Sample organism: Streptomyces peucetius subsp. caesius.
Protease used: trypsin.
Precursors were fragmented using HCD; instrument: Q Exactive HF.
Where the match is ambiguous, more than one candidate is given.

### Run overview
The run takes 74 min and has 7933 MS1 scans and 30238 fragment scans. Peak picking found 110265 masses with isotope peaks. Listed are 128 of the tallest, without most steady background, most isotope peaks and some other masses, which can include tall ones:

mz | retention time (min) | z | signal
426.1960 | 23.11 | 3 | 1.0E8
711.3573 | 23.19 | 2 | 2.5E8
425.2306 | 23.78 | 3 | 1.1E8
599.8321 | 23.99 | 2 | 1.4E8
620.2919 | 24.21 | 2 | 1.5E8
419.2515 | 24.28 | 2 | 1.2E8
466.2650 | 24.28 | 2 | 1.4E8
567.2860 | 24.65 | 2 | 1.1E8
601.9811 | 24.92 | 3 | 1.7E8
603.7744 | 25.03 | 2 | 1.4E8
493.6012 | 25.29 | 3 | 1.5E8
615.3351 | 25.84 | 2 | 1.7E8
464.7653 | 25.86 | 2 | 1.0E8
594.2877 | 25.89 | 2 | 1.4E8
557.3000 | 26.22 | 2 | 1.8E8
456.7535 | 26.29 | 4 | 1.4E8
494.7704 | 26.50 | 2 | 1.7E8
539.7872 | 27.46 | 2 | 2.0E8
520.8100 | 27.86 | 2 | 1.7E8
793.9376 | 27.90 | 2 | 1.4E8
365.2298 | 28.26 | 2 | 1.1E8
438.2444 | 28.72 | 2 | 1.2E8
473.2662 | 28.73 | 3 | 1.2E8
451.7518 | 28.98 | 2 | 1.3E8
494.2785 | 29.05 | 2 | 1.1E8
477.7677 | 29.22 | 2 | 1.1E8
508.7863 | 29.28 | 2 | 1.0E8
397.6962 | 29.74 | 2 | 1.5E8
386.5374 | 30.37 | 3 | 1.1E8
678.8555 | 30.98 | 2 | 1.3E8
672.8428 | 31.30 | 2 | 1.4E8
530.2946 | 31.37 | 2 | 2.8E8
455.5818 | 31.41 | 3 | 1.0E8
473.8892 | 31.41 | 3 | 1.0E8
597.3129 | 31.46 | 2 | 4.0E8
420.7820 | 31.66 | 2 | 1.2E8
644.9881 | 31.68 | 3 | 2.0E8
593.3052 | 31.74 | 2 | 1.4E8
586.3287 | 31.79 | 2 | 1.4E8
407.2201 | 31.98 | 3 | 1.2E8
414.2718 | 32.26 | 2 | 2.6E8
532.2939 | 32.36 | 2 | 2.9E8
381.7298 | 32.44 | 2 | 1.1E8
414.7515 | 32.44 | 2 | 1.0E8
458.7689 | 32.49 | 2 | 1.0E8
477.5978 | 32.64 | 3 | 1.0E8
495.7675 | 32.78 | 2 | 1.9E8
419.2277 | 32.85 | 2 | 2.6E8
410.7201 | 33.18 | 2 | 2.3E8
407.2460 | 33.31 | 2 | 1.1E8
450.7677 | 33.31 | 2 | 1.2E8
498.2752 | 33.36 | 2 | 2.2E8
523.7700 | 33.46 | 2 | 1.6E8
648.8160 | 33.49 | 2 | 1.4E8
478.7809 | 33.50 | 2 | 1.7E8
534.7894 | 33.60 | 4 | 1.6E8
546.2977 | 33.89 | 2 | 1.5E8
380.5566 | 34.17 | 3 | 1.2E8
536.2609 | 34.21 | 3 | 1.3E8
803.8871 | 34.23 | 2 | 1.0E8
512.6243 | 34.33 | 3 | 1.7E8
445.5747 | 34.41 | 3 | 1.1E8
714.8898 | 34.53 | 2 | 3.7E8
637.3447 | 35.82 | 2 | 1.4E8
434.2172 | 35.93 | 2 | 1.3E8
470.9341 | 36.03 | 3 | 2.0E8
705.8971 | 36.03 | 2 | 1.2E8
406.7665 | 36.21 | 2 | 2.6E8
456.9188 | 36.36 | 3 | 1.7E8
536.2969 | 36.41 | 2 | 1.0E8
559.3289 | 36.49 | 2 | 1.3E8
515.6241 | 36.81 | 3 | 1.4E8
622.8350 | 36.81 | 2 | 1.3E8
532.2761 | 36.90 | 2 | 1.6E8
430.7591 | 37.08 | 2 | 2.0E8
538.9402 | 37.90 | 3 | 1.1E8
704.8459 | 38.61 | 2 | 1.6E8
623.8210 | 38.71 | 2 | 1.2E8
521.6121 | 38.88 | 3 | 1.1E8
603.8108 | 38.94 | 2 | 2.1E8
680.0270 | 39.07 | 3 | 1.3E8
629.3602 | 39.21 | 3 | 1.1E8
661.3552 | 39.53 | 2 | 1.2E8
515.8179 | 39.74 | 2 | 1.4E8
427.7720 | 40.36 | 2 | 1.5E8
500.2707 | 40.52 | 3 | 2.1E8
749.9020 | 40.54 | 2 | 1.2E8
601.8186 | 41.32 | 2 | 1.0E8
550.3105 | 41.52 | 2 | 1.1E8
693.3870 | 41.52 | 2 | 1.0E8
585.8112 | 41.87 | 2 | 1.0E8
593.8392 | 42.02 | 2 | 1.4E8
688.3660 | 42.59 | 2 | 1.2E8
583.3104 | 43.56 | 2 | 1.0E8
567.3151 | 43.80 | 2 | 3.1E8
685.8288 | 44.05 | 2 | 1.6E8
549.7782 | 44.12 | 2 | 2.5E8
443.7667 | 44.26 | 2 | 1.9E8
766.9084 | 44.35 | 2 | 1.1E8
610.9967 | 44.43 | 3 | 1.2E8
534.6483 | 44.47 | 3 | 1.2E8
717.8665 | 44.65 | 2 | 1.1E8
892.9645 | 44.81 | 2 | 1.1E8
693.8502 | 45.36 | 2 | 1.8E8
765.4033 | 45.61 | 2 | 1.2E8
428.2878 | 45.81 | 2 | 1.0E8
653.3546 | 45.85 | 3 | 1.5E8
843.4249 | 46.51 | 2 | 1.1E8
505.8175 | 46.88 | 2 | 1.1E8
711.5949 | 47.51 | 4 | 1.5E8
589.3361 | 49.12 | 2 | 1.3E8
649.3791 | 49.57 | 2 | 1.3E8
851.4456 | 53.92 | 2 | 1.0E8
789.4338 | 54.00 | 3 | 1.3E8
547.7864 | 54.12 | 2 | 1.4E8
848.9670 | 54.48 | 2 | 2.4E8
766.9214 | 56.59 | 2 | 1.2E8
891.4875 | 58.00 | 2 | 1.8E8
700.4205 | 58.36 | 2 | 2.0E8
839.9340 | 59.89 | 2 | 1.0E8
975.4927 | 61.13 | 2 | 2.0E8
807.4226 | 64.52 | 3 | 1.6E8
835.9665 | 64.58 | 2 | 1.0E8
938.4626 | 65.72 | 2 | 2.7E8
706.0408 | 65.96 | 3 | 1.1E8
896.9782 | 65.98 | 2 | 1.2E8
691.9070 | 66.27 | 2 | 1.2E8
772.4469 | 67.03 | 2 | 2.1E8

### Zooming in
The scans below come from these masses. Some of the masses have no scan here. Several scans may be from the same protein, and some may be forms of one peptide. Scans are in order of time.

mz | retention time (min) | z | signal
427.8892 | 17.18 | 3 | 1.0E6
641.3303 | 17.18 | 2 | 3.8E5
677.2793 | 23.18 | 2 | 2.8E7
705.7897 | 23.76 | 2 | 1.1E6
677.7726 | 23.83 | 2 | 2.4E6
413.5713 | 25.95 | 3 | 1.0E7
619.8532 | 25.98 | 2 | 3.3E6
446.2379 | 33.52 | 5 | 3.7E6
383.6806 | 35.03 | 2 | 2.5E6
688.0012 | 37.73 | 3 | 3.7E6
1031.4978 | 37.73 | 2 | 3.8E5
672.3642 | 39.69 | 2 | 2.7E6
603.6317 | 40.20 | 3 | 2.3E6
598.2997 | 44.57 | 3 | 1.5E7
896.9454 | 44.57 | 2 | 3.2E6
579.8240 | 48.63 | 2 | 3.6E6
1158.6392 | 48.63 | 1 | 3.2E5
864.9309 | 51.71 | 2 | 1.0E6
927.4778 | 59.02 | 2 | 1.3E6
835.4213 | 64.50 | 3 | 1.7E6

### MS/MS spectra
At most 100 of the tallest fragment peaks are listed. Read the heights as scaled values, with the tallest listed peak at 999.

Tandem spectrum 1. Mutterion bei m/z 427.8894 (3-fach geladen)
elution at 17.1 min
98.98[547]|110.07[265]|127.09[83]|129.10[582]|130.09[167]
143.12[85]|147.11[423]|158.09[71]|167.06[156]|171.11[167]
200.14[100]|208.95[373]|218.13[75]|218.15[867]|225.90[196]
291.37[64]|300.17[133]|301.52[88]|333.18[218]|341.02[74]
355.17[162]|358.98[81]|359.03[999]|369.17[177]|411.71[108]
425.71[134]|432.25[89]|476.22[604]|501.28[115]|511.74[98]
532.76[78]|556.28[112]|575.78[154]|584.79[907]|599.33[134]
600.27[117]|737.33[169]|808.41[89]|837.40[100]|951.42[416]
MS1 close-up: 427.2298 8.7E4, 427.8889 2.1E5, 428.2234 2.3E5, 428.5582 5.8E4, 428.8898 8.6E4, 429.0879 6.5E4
ID: LGADRAEHVDAK (confidence 0.99)
Fragment ions:
110.07 Imm-H
129.10 y1-18
130.09 y1-17
143.12 a2
147.11 y1
171.11 b2
200.14 y2-18
218.15 y2
333.18 y3
425.71 b8(2+)
432.25 y4
532.76 b10(2+)
556.28 y10(2+)
575.78 y11-18(2+)
584.79 y11(2+)

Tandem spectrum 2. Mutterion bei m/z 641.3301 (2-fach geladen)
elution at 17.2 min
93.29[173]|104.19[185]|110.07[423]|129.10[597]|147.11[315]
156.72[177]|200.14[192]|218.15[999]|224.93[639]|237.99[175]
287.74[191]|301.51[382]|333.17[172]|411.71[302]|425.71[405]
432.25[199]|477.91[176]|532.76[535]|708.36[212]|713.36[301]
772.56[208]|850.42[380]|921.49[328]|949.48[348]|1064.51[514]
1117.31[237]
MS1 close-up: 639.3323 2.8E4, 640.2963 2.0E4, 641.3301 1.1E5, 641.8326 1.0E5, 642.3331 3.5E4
Same neutral mass as scan 1, in a different charge state and at about the same time. Shared peaks include that scan's b8(2+), b10(2+), y1, y2, y3 and y4.
ID: LGADRAEHVDAK (confidence 0.90)
Fragment ions:
110.07 Imm-H
129.10 y1-18
147.11 y1
218.15 y2
333.17 y3
425.71 b8(2+)
432.25 y4
532.76 b10(2+)
713.36 b7
850.42 b8
921.49 a9
949.48 b9
1064.51 b10

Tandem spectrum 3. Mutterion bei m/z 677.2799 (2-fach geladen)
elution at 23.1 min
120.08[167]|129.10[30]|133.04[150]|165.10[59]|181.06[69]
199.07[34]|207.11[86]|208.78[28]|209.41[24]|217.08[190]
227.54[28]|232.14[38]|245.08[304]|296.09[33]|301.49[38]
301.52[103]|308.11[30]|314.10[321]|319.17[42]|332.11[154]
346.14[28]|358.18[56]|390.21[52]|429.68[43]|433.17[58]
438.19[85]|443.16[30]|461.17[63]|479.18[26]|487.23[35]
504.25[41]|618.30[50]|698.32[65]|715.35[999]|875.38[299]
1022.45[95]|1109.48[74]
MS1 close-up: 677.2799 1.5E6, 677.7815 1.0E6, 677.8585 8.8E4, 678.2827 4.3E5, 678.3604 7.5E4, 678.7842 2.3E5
ID: DESFC(cam)PNNASGR (confidence 0.99)
Fragment ions:
120.08 Imm-F
133.04 Imm-C(cam)
217.08 a2
232.14 y2
245.08 b2
308.11 int. FC(cam)
314.10 b3-18
319.17 y3
332.11 b3
358.18 y7(2+)
390.21 y4
429.68 y8-17(2+)
438.19 y8(2+)
461.17 b4-18
479.18 b4
487.23 y5-17
504.25 y5
618.30 y6
698.32 y7-17
715.35 y7
875.38 y8
1022.45 y9
1109.48 y10

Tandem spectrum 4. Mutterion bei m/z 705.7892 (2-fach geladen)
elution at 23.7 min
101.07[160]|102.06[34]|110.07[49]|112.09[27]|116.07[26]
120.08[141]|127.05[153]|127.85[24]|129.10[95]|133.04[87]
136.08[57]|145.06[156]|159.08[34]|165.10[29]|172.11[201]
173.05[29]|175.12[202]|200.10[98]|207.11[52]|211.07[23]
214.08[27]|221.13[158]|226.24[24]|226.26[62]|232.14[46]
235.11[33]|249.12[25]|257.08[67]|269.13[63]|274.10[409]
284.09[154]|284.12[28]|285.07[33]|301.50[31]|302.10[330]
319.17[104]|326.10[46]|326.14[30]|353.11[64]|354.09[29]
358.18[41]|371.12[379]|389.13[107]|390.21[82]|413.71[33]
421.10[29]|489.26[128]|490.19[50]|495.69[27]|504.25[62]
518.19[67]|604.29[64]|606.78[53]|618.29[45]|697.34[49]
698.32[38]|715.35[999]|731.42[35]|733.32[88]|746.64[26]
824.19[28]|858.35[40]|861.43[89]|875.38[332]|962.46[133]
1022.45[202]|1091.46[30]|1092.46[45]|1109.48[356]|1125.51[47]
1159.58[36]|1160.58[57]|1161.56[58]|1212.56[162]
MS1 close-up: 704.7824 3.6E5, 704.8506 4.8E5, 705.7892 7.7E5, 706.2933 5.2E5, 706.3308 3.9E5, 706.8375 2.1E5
Compared with scan 3, this peptide measures about 57.02 Da heavier. The peaks in common include scan 3's y4, y5, y6, y7, y7(2+), y8, y9 and y10. Moved by the same mass: that scan's b2 to 302.10, b3 to 389.13.
ID: (cam)-DESFC(cam)PNNASGR (confidence 0.75); alternatively D(cam)ESFC(cam)PNNASGR (confidence 0.10); alternatively DE(cam)SFC(cam)PNNASGR (confidence 0.05)
Too few site-determining ions to place the modification firmly.
Fragment ions (first sequence):
102.06 Imm-E
112.09 Imm-R-17
120.08 Imm-F
133.04 Imm-C(cam)
145.06 a1
159.08 int. AS
173.05 b1
175.12 y1
207.11 int. SF-28
232.14 y2
235.11 int. SF
274.10 a2
284.09 b2-18
302.10 b2
319.17 y3
326.14 int. PNN
358.18 y7(2+)
371.12 b3-18
389.13 b3
390.21 y4
504.25 y5
518.19 b4-18
618.29 y6
697.34 y7-18
698.32 y7-17
715.35 y7
858.35 y8-17
875.38 y8
1022.45 y9
1091.46 y10-18
1092.46 y10-17
1109.48 y10

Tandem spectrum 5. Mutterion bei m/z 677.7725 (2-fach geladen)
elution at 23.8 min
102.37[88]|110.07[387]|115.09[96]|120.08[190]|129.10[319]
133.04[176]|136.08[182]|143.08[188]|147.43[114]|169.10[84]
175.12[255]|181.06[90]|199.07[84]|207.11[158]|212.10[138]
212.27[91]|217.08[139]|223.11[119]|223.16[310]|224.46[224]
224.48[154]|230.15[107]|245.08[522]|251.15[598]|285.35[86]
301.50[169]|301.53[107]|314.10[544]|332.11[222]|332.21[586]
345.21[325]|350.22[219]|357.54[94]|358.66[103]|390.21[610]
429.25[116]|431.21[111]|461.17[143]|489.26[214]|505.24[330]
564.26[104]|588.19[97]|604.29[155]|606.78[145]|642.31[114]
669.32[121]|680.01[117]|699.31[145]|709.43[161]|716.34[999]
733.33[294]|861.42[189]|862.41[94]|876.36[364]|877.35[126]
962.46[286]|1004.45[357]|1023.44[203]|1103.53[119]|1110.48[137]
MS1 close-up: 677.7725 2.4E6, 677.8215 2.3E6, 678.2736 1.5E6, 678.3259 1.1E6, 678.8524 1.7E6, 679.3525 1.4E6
Against scan 3, the neutral mass is about 0.99 Da heavier. The peaks in common include scan 3's b2, b3 and y4. Shifted by that mass, divided by the ion's charge: that scan's y5 to 505.24, y7 to 716.34, y7(2+) to 358.66, y8 to 876.36, y9 to 1023.44.
ID: DESFC(cam)PNN(deam)ASGR (confidence 0.99)
Fragment ions:
120.08 Imm-F
133.04 Imm-C(cam)
175.12 y1
217.08 a2
245.08 b2
314.10 b3-18
332.11 b3
358.66 y7(2+)
390.21 y4
461.17 b4-18
505.24 y5
699.31 y7-17
716.34 y7
876.36 y8
1023.44 y9

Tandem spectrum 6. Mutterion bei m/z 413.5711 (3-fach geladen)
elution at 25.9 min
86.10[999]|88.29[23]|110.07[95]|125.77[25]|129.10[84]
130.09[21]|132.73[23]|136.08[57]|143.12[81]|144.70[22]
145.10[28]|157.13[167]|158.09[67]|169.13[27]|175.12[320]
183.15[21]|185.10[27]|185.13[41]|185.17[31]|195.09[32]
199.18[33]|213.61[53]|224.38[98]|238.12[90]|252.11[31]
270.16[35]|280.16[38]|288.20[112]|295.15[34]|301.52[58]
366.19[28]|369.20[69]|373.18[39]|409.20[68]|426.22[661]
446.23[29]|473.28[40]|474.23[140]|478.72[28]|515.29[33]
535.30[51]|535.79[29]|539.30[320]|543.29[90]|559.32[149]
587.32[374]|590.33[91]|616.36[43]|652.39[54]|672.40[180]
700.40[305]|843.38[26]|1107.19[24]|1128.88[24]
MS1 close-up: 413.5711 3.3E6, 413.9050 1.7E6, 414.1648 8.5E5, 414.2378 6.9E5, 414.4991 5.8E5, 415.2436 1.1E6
ID: TRDTLLIGGHR (confidence 0.99)
Fragment ions:
86.10 Imm-L/I
110.07 Imm-H
158.09 y1-17
175.12 y1
185.10 y3(2+)
195.09 int. GH
213.61 y4(2+)
252.11 int. GGH
270.16 y5(2+)
295.15 y2-17
369.20 y3
373.18 b3
409.20 y4-17
426.22 y4
446.23 a4
474.23 b4
539.30 y5
559.32 a5
587.32 b5
652.39 y6
672.40 a6
700.40 b6

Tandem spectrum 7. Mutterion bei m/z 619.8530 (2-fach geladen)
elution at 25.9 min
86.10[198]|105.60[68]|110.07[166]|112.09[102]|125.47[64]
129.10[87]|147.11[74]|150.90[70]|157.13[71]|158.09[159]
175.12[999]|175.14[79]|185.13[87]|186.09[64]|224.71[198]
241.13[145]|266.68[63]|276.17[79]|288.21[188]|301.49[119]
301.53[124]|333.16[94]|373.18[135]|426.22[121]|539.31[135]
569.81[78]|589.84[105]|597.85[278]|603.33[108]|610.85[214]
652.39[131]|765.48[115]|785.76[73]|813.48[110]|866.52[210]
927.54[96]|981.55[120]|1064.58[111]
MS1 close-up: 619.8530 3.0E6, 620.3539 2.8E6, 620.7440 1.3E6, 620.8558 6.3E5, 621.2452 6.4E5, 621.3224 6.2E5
The same neutral mass as scan 6, at another charge and at about the same time. Recurring here: that scan's b3, y1, y4, y5 and y6.
ID: TRDTLLIGGHR (confidence 0.99)
Fragment ions:
86.10 Imm-L/I
110.07 Imm-H
112.09 Imm-R-17
158.09 y1-17
175.12 y1
241.13 b2-17
373.18 b3
426.22 y4
539.31 y5
610.85 precursor-18(2+)
652.39 y6
765.48 y7
813.48 b7
866.52 y8
927.54 b9
981.55 y9
1064.58 b10

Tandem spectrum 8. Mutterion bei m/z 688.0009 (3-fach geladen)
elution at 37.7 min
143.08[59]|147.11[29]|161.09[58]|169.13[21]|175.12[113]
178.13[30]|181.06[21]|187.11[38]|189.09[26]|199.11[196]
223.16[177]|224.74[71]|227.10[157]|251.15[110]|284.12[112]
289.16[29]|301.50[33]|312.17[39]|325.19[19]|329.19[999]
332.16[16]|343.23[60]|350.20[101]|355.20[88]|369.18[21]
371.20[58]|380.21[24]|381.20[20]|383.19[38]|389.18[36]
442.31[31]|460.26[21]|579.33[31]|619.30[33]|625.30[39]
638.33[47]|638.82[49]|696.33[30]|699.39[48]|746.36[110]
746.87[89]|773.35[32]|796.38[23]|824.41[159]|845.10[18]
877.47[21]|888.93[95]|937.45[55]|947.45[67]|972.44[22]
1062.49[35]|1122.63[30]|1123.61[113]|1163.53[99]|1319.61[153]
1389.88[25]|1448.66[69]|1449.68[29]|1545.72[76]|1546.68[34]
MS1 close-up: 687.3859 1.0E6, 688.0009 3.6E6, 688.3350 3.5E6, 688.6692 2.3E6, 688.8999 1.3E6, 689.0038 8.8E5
ID: STPEGVTDYVQADVRDPGR (confidence 0.90)
Fragment ions:
161.09 a2
175.12 y1
189.09 b2
199.11 int. TP
227.10 int. PE
284.12 int. PEG
312.17 y3-17
329.19 y3
350.20 y6(2+)
371.20 int. DVR
383.19 int. PEGV
625.30 y17(3+)
638.33 y11(2+)
638.82 y11(2+) M+1
699.39 y6
746.36 y13(2+)
824.41 y15(2+)
888.93 y16(2+)
937.45 y17(2+)

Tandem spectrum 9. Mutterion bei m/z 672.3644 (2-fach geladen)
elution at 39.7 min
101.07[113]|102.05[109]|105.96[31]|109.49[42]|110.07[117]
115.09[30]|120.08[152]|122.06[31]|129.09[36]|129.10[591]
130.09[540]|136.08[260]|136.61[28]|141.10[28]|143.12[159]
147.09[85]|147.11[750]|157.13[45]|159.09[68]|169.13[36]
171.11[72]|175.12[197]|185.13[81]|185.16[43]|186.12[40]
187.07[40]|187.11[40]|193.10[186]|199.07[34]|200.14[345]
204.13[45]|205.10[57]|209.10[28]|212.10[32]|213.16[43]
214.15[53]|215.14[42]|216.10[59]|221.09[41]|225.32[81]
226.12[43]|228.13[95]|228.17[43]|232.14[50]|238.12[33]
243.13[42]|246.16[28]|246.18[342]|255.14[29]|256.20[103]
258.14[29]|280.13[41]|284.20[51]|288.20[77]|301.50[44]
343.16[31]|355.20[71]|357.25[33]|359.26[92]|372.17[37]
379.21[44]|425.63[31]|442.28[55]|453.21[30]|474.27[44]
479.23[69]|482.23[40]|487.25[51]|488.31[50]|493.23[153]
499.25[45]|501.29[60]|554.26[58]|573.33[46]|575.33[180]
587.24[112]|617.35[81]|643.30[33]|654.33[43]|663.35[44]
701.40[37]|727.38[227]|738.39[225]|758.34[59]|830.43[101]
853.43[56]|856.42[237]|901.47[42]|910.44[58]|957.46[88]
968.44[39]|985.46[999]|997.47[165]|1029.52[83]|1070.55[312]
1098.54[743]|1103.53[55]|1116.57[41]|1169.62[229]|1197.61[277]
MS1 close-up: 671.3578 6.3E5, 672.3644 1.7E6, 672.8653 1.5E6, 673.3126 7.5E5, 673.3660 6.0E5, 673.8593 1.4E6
ID: (cam)-GLDRLDEELVK (confidence 0.65)
Fragment ions:
102.05 Imm-E
129.10 y1-18
130.09 y1-17
147.11 y1
185.16 int. LV-28
200.14 a2
213.16 int. LV
215.14 int. EL-28
228.13 b2
228.17 y2-18
243.13 int. EL
246.18 y2
343.16 b3
359.26 y3
482.23 b4-17
488.31 y4
493.23 b8(2+)
501.29 y8(2+)
617.35 y5
727.38 b6
856.42 b7
957.46 a8
968.44 b8-17
985.46 b8
1070.55 a9
1098.54 b9
1169.62 a10
1197.61 b10

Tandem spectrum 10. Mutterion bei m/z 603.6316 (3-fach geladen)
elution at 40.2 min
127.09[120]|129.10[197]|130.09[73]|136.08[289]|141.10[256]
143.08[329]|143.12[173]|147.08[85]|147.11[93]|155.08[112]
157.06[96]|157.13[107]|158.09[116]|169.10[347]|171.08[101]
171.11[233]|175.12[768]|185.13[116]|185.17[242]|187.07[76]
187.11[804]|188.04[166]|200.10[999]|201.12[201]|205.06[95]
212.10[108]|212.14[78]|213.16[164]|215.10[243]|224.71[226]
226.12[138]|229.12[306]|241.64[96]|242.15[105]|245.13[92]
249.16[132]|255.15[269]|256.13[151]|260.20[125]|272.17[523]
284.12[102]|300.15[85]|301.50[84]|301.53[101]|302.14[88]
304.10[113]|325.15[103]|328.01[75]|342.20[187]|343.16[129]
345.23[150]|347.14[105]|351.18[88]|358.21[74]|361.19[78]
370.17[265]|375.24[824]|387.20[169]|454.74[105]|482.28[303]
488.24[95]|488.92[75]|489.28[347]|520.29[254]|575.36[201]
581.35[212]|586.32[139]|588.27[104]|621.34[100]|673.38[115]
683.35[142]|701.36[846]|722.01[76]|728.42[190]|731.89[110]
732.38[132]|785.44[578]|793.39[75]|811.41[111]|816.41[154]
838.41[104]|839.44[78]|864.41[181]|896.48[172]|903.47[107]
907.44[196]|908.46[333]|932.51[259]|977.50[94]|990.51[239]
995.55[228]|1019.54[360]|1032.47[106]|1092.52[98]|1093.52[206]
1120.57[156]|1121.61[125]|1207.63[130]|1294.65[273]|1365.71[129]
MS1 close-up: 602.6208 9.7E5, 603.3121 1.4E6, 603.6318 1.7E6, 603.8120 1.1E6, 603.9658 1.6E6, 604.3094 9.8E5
ID: AAGM(ox)PASSTSFGFVHAVR (confidence 0.99)
Fragment ions:
143.08 b2
158.09 y1-17
175.12 y1
200.10 b3
241.64 y4(2+)
256.13 int. PAS
343.16 int. PASS
345.23 y3
347.14 b4
482.28 y4
581.35 y5
683.35 y13(2+)
728.42 y6
731.89 y14(2+)
785.44 y7
932.51 y8
1019.54 y9
1120.57 y10
1207.63 y11
1294.65 y12
1365.71 y13

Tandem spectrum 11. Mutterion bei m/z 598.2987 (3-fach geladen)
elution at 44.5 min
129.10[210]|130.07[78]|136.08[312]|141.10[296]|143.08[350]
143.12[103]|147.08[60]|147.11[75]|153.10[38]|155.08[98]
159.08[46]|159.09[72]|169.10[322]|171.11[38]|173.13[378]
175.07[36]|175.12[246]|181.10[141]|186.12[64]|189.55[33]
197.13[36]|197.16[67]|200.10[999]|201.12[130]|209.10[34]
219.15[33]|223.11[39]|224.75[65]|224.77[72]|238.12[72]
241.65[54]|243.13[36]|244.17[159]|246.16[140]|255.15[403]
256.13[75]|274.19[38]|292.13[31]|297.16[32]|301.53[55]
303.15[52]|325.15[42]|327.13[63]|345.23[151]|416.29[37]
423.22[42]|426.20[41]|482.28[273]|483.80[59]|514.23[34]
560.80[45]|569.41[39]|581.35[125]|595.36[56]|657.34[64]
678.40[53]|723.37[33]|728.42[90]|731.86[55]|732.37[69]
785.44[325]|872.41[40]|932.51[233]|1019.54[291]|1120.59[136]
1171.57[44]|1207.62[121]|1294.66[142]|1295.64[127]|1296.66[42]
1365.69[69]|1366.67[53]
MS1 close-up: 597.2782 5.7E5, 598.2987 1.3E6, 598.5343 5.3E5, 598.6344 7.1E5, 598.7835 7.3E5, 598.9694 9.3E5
Compared with scan 10, this peptide measures about 16.00 Da lighter. Shared peaks include that scan's y6, y7, y8, y9, y10, y11, y12 and y13.
ID: AAGMPASSTSFGFVHAVR (confidence 0.99)
Fragment ions:
141.10 int. PA-28
143.08 b2
147.08 int. SS-28
159.08 int. AS
169.10 int. PA
175.07 int. SS
175.12 y1
200.10 b3
238.12 int. PAS-18
241.65 y4(2+)
256.13 int. PAS
274.19 y2
345.23 y3
482.28 y4
560.80 y10(2+)
581.35 y5
723.37 y14-17(2+)
728.42 y6
785.44 y7
932.51 y8
1019.54 y9
1120.59 y10
1207.62 y11
1294.66 y12
1365.69 y13

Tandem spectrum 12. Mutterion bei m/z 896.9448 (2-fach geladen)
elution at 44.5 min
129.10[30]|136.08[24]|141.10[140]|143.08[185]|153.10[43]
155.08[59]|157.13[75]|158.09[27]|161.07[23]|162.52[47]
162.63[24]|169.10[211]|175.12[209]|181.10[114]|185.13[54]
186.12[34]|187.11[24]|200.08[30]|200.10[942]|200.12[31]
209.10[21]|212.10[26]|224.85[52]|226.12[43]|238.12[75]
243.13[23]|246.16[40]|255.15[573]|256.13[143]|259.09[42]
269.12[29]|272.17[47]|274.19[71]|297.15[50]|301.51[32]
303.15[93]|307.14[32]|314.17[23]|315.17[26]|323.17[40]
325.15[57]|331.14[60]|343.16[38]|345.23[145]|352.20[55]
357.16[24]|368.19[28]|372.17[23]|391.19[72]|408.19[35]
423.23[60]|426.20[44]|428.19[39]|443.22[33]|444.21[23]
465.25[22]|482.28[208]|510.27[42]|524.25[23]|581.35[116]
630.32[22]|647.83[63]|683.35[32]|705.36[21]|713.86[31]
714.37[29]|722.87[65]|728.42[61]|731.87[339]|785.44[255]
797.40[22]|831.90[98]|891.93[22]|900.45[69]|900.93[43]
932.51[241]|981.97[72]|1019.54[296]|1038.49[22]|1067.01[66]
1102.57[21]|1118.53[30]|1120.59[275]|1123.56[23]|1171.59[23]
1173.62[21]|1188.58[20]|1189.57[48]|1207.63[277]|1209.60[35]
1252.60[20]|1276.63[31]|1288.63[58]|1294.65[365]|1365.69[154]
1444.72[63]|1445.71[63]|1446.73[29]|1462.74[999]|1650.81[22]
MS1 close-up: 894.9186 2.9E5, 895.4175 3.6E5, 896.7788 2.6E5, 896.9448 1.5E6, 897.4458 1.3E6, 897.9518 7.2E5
Same neutral mass as scan 11, in a different charge state and at about the same time. Shared peaks include scan 11's y6, y7, y8, y9, y10, y11, y12 and y13.
ID: AAGMPASSTSFGFVHAVR (confidence 0.99)
Fragment ions:
141.10 int. PA-28
143.08 b2
158.09 y1-17
169.10 int. PA
175.12 y1
200.10 b3
209.10 int. HA
274.19 y2
303.15 a4
331.14 b4
343.16 int. PASS
345.23 y3
357.16 int. AGMP
428.19 b5
444.21 int. PASST
465.25 y4-17
482.28 y4
510.27 y9(2+)
581.35 y5
647.83 y12(2+)
683.35 y13(2+)
722.87 y14-18(2+)
728.42 y6
731.87 y14(2+)
785.44 y7
797.40 y15(2+)
932.51 y8
1019.54 y9
1102.57 y10-18
1120.59 y10
1207.63 y11
1276.63 y12-18
1294.65 y12
1365.69 y13
1444.72 y14-18
1445.71 y14-17
1462.74 y14
1650.81 y16

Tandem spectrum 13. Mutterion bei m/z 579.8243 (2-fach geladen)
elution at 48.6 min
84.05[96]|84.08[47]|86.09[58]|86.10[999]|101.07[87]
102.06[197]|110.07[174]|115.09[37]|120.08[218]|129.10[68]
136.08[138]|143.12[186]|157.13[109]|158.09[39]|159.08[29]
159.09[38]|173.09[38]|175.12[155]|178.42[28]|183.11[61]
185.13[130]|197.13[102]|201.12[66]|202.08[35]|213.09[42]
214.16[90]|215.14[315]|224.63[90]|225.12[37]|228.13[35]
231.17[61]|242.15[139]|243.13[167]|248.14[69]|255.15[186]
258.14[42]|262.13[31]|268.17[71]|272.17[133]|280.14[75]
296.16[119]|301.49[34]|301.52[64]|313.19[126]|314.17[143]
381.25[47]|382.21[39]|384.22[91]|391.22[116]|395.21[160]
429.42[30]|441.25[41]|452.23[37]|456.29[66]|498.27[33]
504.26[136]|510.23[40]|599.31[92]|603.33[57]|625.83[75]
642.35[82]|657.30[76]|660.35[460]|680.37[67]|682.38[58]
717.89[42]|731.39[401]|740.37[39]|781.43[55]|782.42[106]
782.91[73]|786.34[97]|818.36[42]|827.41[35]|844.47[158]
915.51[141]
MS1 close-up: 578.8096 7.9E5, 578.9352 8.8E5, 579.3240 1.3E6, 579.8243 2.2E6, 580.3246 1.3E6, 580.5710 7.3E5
ID: ELALAGVTMPR picked at isotope +1 (confidence 0.99)
Fragment ions:
84.05 Imm-E-18
86.10 Imm-L/I
102.06 a1
157.13 int. LA-28
158.09 y1-17
175.12 y1
183.11 int. VT-18
185.13 int. LA
201.12 int. VT
215.14 a2
225.12 b2-18
228.13 int. AGV
242.15 int. LAG
243.13 b2
255.15 y2-17
258.14 int. GVT
272.17 y2
296.16 b3-18
313.19 int. ALAG
314.17 b3
504.26 y4
603.33 y5
660.35 y6
731.39 y7
844.47 y8
915.51 y9

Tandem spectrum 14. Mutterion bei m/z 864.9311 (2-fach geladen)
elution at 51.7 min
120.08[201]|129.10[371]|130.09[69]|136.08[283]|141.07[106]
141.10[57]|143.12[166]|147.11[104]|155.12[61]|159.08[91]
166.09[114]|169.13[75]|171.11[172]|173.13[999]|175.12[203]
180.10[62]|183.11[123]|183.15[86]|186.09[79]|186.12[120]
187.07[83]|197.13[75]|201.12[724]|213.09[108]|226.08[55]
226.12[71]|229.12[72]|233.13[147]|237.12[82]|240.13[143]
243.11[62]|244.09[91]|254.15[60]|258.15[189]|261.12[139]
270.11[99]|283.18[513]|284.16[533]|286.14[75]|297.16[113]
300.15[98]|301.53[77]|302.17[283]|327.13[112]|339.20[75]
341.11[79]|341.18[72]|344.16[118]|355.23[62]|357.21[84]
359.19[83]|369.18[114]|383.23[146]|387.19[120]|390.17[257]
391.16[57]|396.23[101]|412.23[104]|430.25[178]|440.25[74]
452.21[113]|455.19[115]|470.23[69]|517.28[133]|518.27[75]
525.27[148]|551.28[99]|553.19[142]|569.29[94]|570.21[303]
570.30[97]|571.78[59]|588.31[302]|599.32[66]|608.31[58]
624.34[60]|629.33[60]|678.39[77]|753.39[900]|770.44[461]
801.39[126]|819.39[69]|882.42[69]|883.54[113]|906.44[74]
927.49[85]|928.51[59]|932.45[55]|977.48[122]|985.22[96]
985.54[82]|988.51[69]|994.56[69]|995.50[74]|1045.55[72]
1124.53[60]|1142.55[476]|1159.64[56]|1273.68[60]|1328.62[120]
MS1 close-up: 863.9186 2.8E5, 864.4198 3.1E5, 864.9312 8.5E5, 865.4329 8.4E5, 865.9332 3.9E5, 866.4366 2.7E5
ID: TVTVGEPYEPGKFSAF (confidence 0.99)
Fragment ions:
120.08 Imm-F
136.08 Imm-Y
166.09 y1
173.13 a2
183.11 b2-18
201.12 b2
237.12 y2
240.13 int. TVG-18
258.15 int. TVG
283.18 int. PGK
284.16 b3-18
286.14 int. VGE
302.17 b3
357.21 int. VTVG
383.23 b4-18
387.19 int. TVGE
390.17 int. EPY
430.25 int. PGKF
440.25 b5-18
517.28 int. PGKFS
569.29 b6-18
571.78 y10(2+)
588.31 int. PGKFSA
599.32 y5
753.39 y7
1124.53 y10-18
1142.55 y10
1328.62 y12

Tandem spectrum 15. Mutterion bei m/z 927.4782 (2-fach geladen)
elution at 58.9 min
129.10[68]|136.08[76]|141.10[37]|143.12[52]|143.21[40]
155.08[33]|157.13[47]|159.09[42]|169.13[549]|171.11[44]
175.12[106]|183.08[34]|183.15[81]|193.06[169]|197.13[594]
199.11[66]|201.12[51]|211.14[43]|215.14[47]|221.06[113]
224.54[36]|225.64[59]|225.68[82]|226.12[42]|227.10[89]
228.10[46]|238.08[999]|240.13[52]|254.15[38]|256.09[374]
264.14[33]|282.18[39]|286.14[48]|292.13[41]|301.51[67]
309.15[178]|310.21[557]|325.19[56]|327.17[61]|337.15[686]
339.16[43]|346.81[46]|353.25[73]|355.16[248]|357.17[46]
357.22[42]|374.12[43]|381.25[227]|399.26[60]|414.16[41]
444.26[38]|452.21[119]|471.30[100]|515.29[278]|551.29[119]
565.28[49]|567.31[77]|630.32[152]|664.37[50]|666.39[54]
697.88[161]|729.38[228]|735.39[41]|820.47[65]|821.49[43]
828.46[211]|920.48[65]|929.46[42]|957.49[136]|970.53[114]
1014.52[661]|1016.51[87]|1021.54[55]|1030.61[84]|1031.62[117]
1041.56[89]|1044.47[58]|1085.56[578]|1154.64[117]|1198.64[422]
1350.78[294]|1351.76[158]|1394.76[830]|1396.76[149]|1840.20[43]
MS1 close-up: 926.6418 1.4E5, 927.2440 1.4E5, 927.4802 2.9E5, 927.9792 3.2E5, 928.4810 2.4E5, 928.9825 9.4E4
ID: unidentified

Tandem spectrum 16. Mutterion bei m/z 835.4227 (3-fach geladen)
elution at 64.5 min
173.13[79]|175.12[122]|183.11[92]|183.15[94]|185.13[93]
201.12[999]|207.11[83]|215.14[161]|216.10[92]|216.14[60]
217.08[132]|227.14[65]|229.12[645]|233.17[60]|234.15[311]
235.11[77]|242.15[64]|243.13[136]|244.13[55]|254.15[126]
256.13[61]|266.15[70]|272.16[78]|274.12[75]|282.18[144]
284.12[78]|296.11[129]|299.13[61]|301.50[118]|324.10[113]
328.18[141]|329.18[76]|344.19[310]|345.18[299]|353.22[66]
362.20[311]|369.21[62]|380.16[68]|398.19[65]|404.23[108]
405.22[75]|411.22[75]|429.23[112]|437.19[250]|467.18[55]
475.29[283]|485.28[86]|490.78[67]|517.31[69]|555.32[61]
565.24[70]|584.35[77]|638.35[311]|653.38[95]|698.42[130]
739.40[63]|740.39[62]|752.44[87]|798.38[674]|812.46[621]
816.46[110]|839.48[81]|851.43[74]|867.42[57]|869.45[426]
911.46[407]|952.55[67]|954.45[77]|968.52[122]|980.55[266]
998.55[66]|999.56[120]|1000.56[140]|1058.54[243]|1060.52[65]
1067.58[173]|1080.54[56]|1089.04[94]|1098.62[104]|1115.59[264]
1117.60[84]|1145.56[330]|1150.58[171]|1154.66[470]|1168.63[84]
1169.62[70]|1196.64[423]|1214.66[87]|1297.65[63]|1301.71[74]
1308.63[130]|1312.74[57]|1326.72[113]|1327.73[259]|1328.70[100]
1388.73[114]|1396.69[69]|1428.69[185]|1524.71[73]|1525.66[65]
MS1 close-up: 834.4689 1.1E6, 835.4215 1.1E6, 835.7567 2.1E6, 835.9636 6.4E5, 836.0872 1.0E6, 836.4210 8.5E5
ID: DLVTLRNPASEYSFLC(cam)YLQSK (confidence 0.99)
Fragment ions:
201.12 a2
207.11 int. SF-28
215.14 int. TL
216.10 int. QS
216.14 y2-18
217.08 int. SE
229.12 b2
234.15 y2
235.11 int. SF
242.15 int. LQ
256.13 int. PAS
274.12 int. LC(cam)
296.11 int. C(cam)Y-28
324.10 int. C(cam)Y
328.18 b3
329.18 int. LQS
344.19 y3-18
345.18 y3-17
362.20 y3
405.22 int. YLQ
411.22 b4-18
429.23 b4
437.19 int. LC(cam)Y
467.18 int. SEYS
475.29 y4
485.28 int. TLRN
490.78 b9(2+)
565.24 int. C(cam)YLQ
638.35 y5
698.42 b6
798.38 y6
812.46 b7
911.46 y7
952.55 a9
980.55 b9
1058.54 y8
1067.58 b10
1080.54 y18-17(2+)
1089.04 y18(2+)
1145.56 y9
1168.63 a11
1196.64 b11
1308.63 y10
1524.71 y12
Looks chimeric with: SLTGSAPLQWLITQR [z=2] - y1 175.12, y3 404.23, y4 517.31, y9 1154.66, y11 1312.74

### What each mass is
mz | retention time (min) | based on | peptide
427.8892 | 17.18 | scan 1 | LGADRAEHVDAK
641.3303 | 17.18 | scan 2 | LGADRAEHVDAK
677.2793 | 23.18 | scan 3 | DESFC(cam)PNNASGR
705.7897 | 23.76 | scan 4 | (cam)-DESFC(cam)PNNASGR (site uncertain)
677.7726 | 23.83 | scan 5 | DESFC(cam)PNN(deam)ASGR
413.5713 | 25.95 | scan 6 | TRDTLLIGGHR
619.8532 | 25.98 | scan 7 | TRDTLLIGGHR
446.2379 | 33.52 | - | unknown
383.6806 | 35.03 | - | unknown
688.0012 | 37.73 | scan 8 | STPEGVTDYVQADVRDPGR
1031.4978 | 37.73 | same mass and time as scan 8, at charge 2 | STPEGVTDYVQADVRDPGR
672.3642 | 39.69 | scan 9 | (cam)-GLDRLDEELVK (uncertain)
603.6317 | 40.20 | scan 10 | AAGM(ox)PASSTSFGFVHAVR
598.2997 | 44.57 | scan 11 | AAGMPASSTSFGFVHAVR
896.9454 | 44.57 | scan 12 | AAGMPASSTSFGFVHAVR
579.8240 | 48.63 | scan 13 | ELALAGVTMPR picked at isotope +1
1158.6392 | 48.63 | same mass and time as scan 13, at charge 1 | ELALAGVTMPR picked at isotope +1
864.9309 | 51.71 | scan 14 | TVTVGEPYEPGKFSAF
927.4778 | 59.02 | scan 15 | unknown
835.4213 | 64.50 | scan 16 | DLVTLRNPASEYSFLC(cam)YLQSK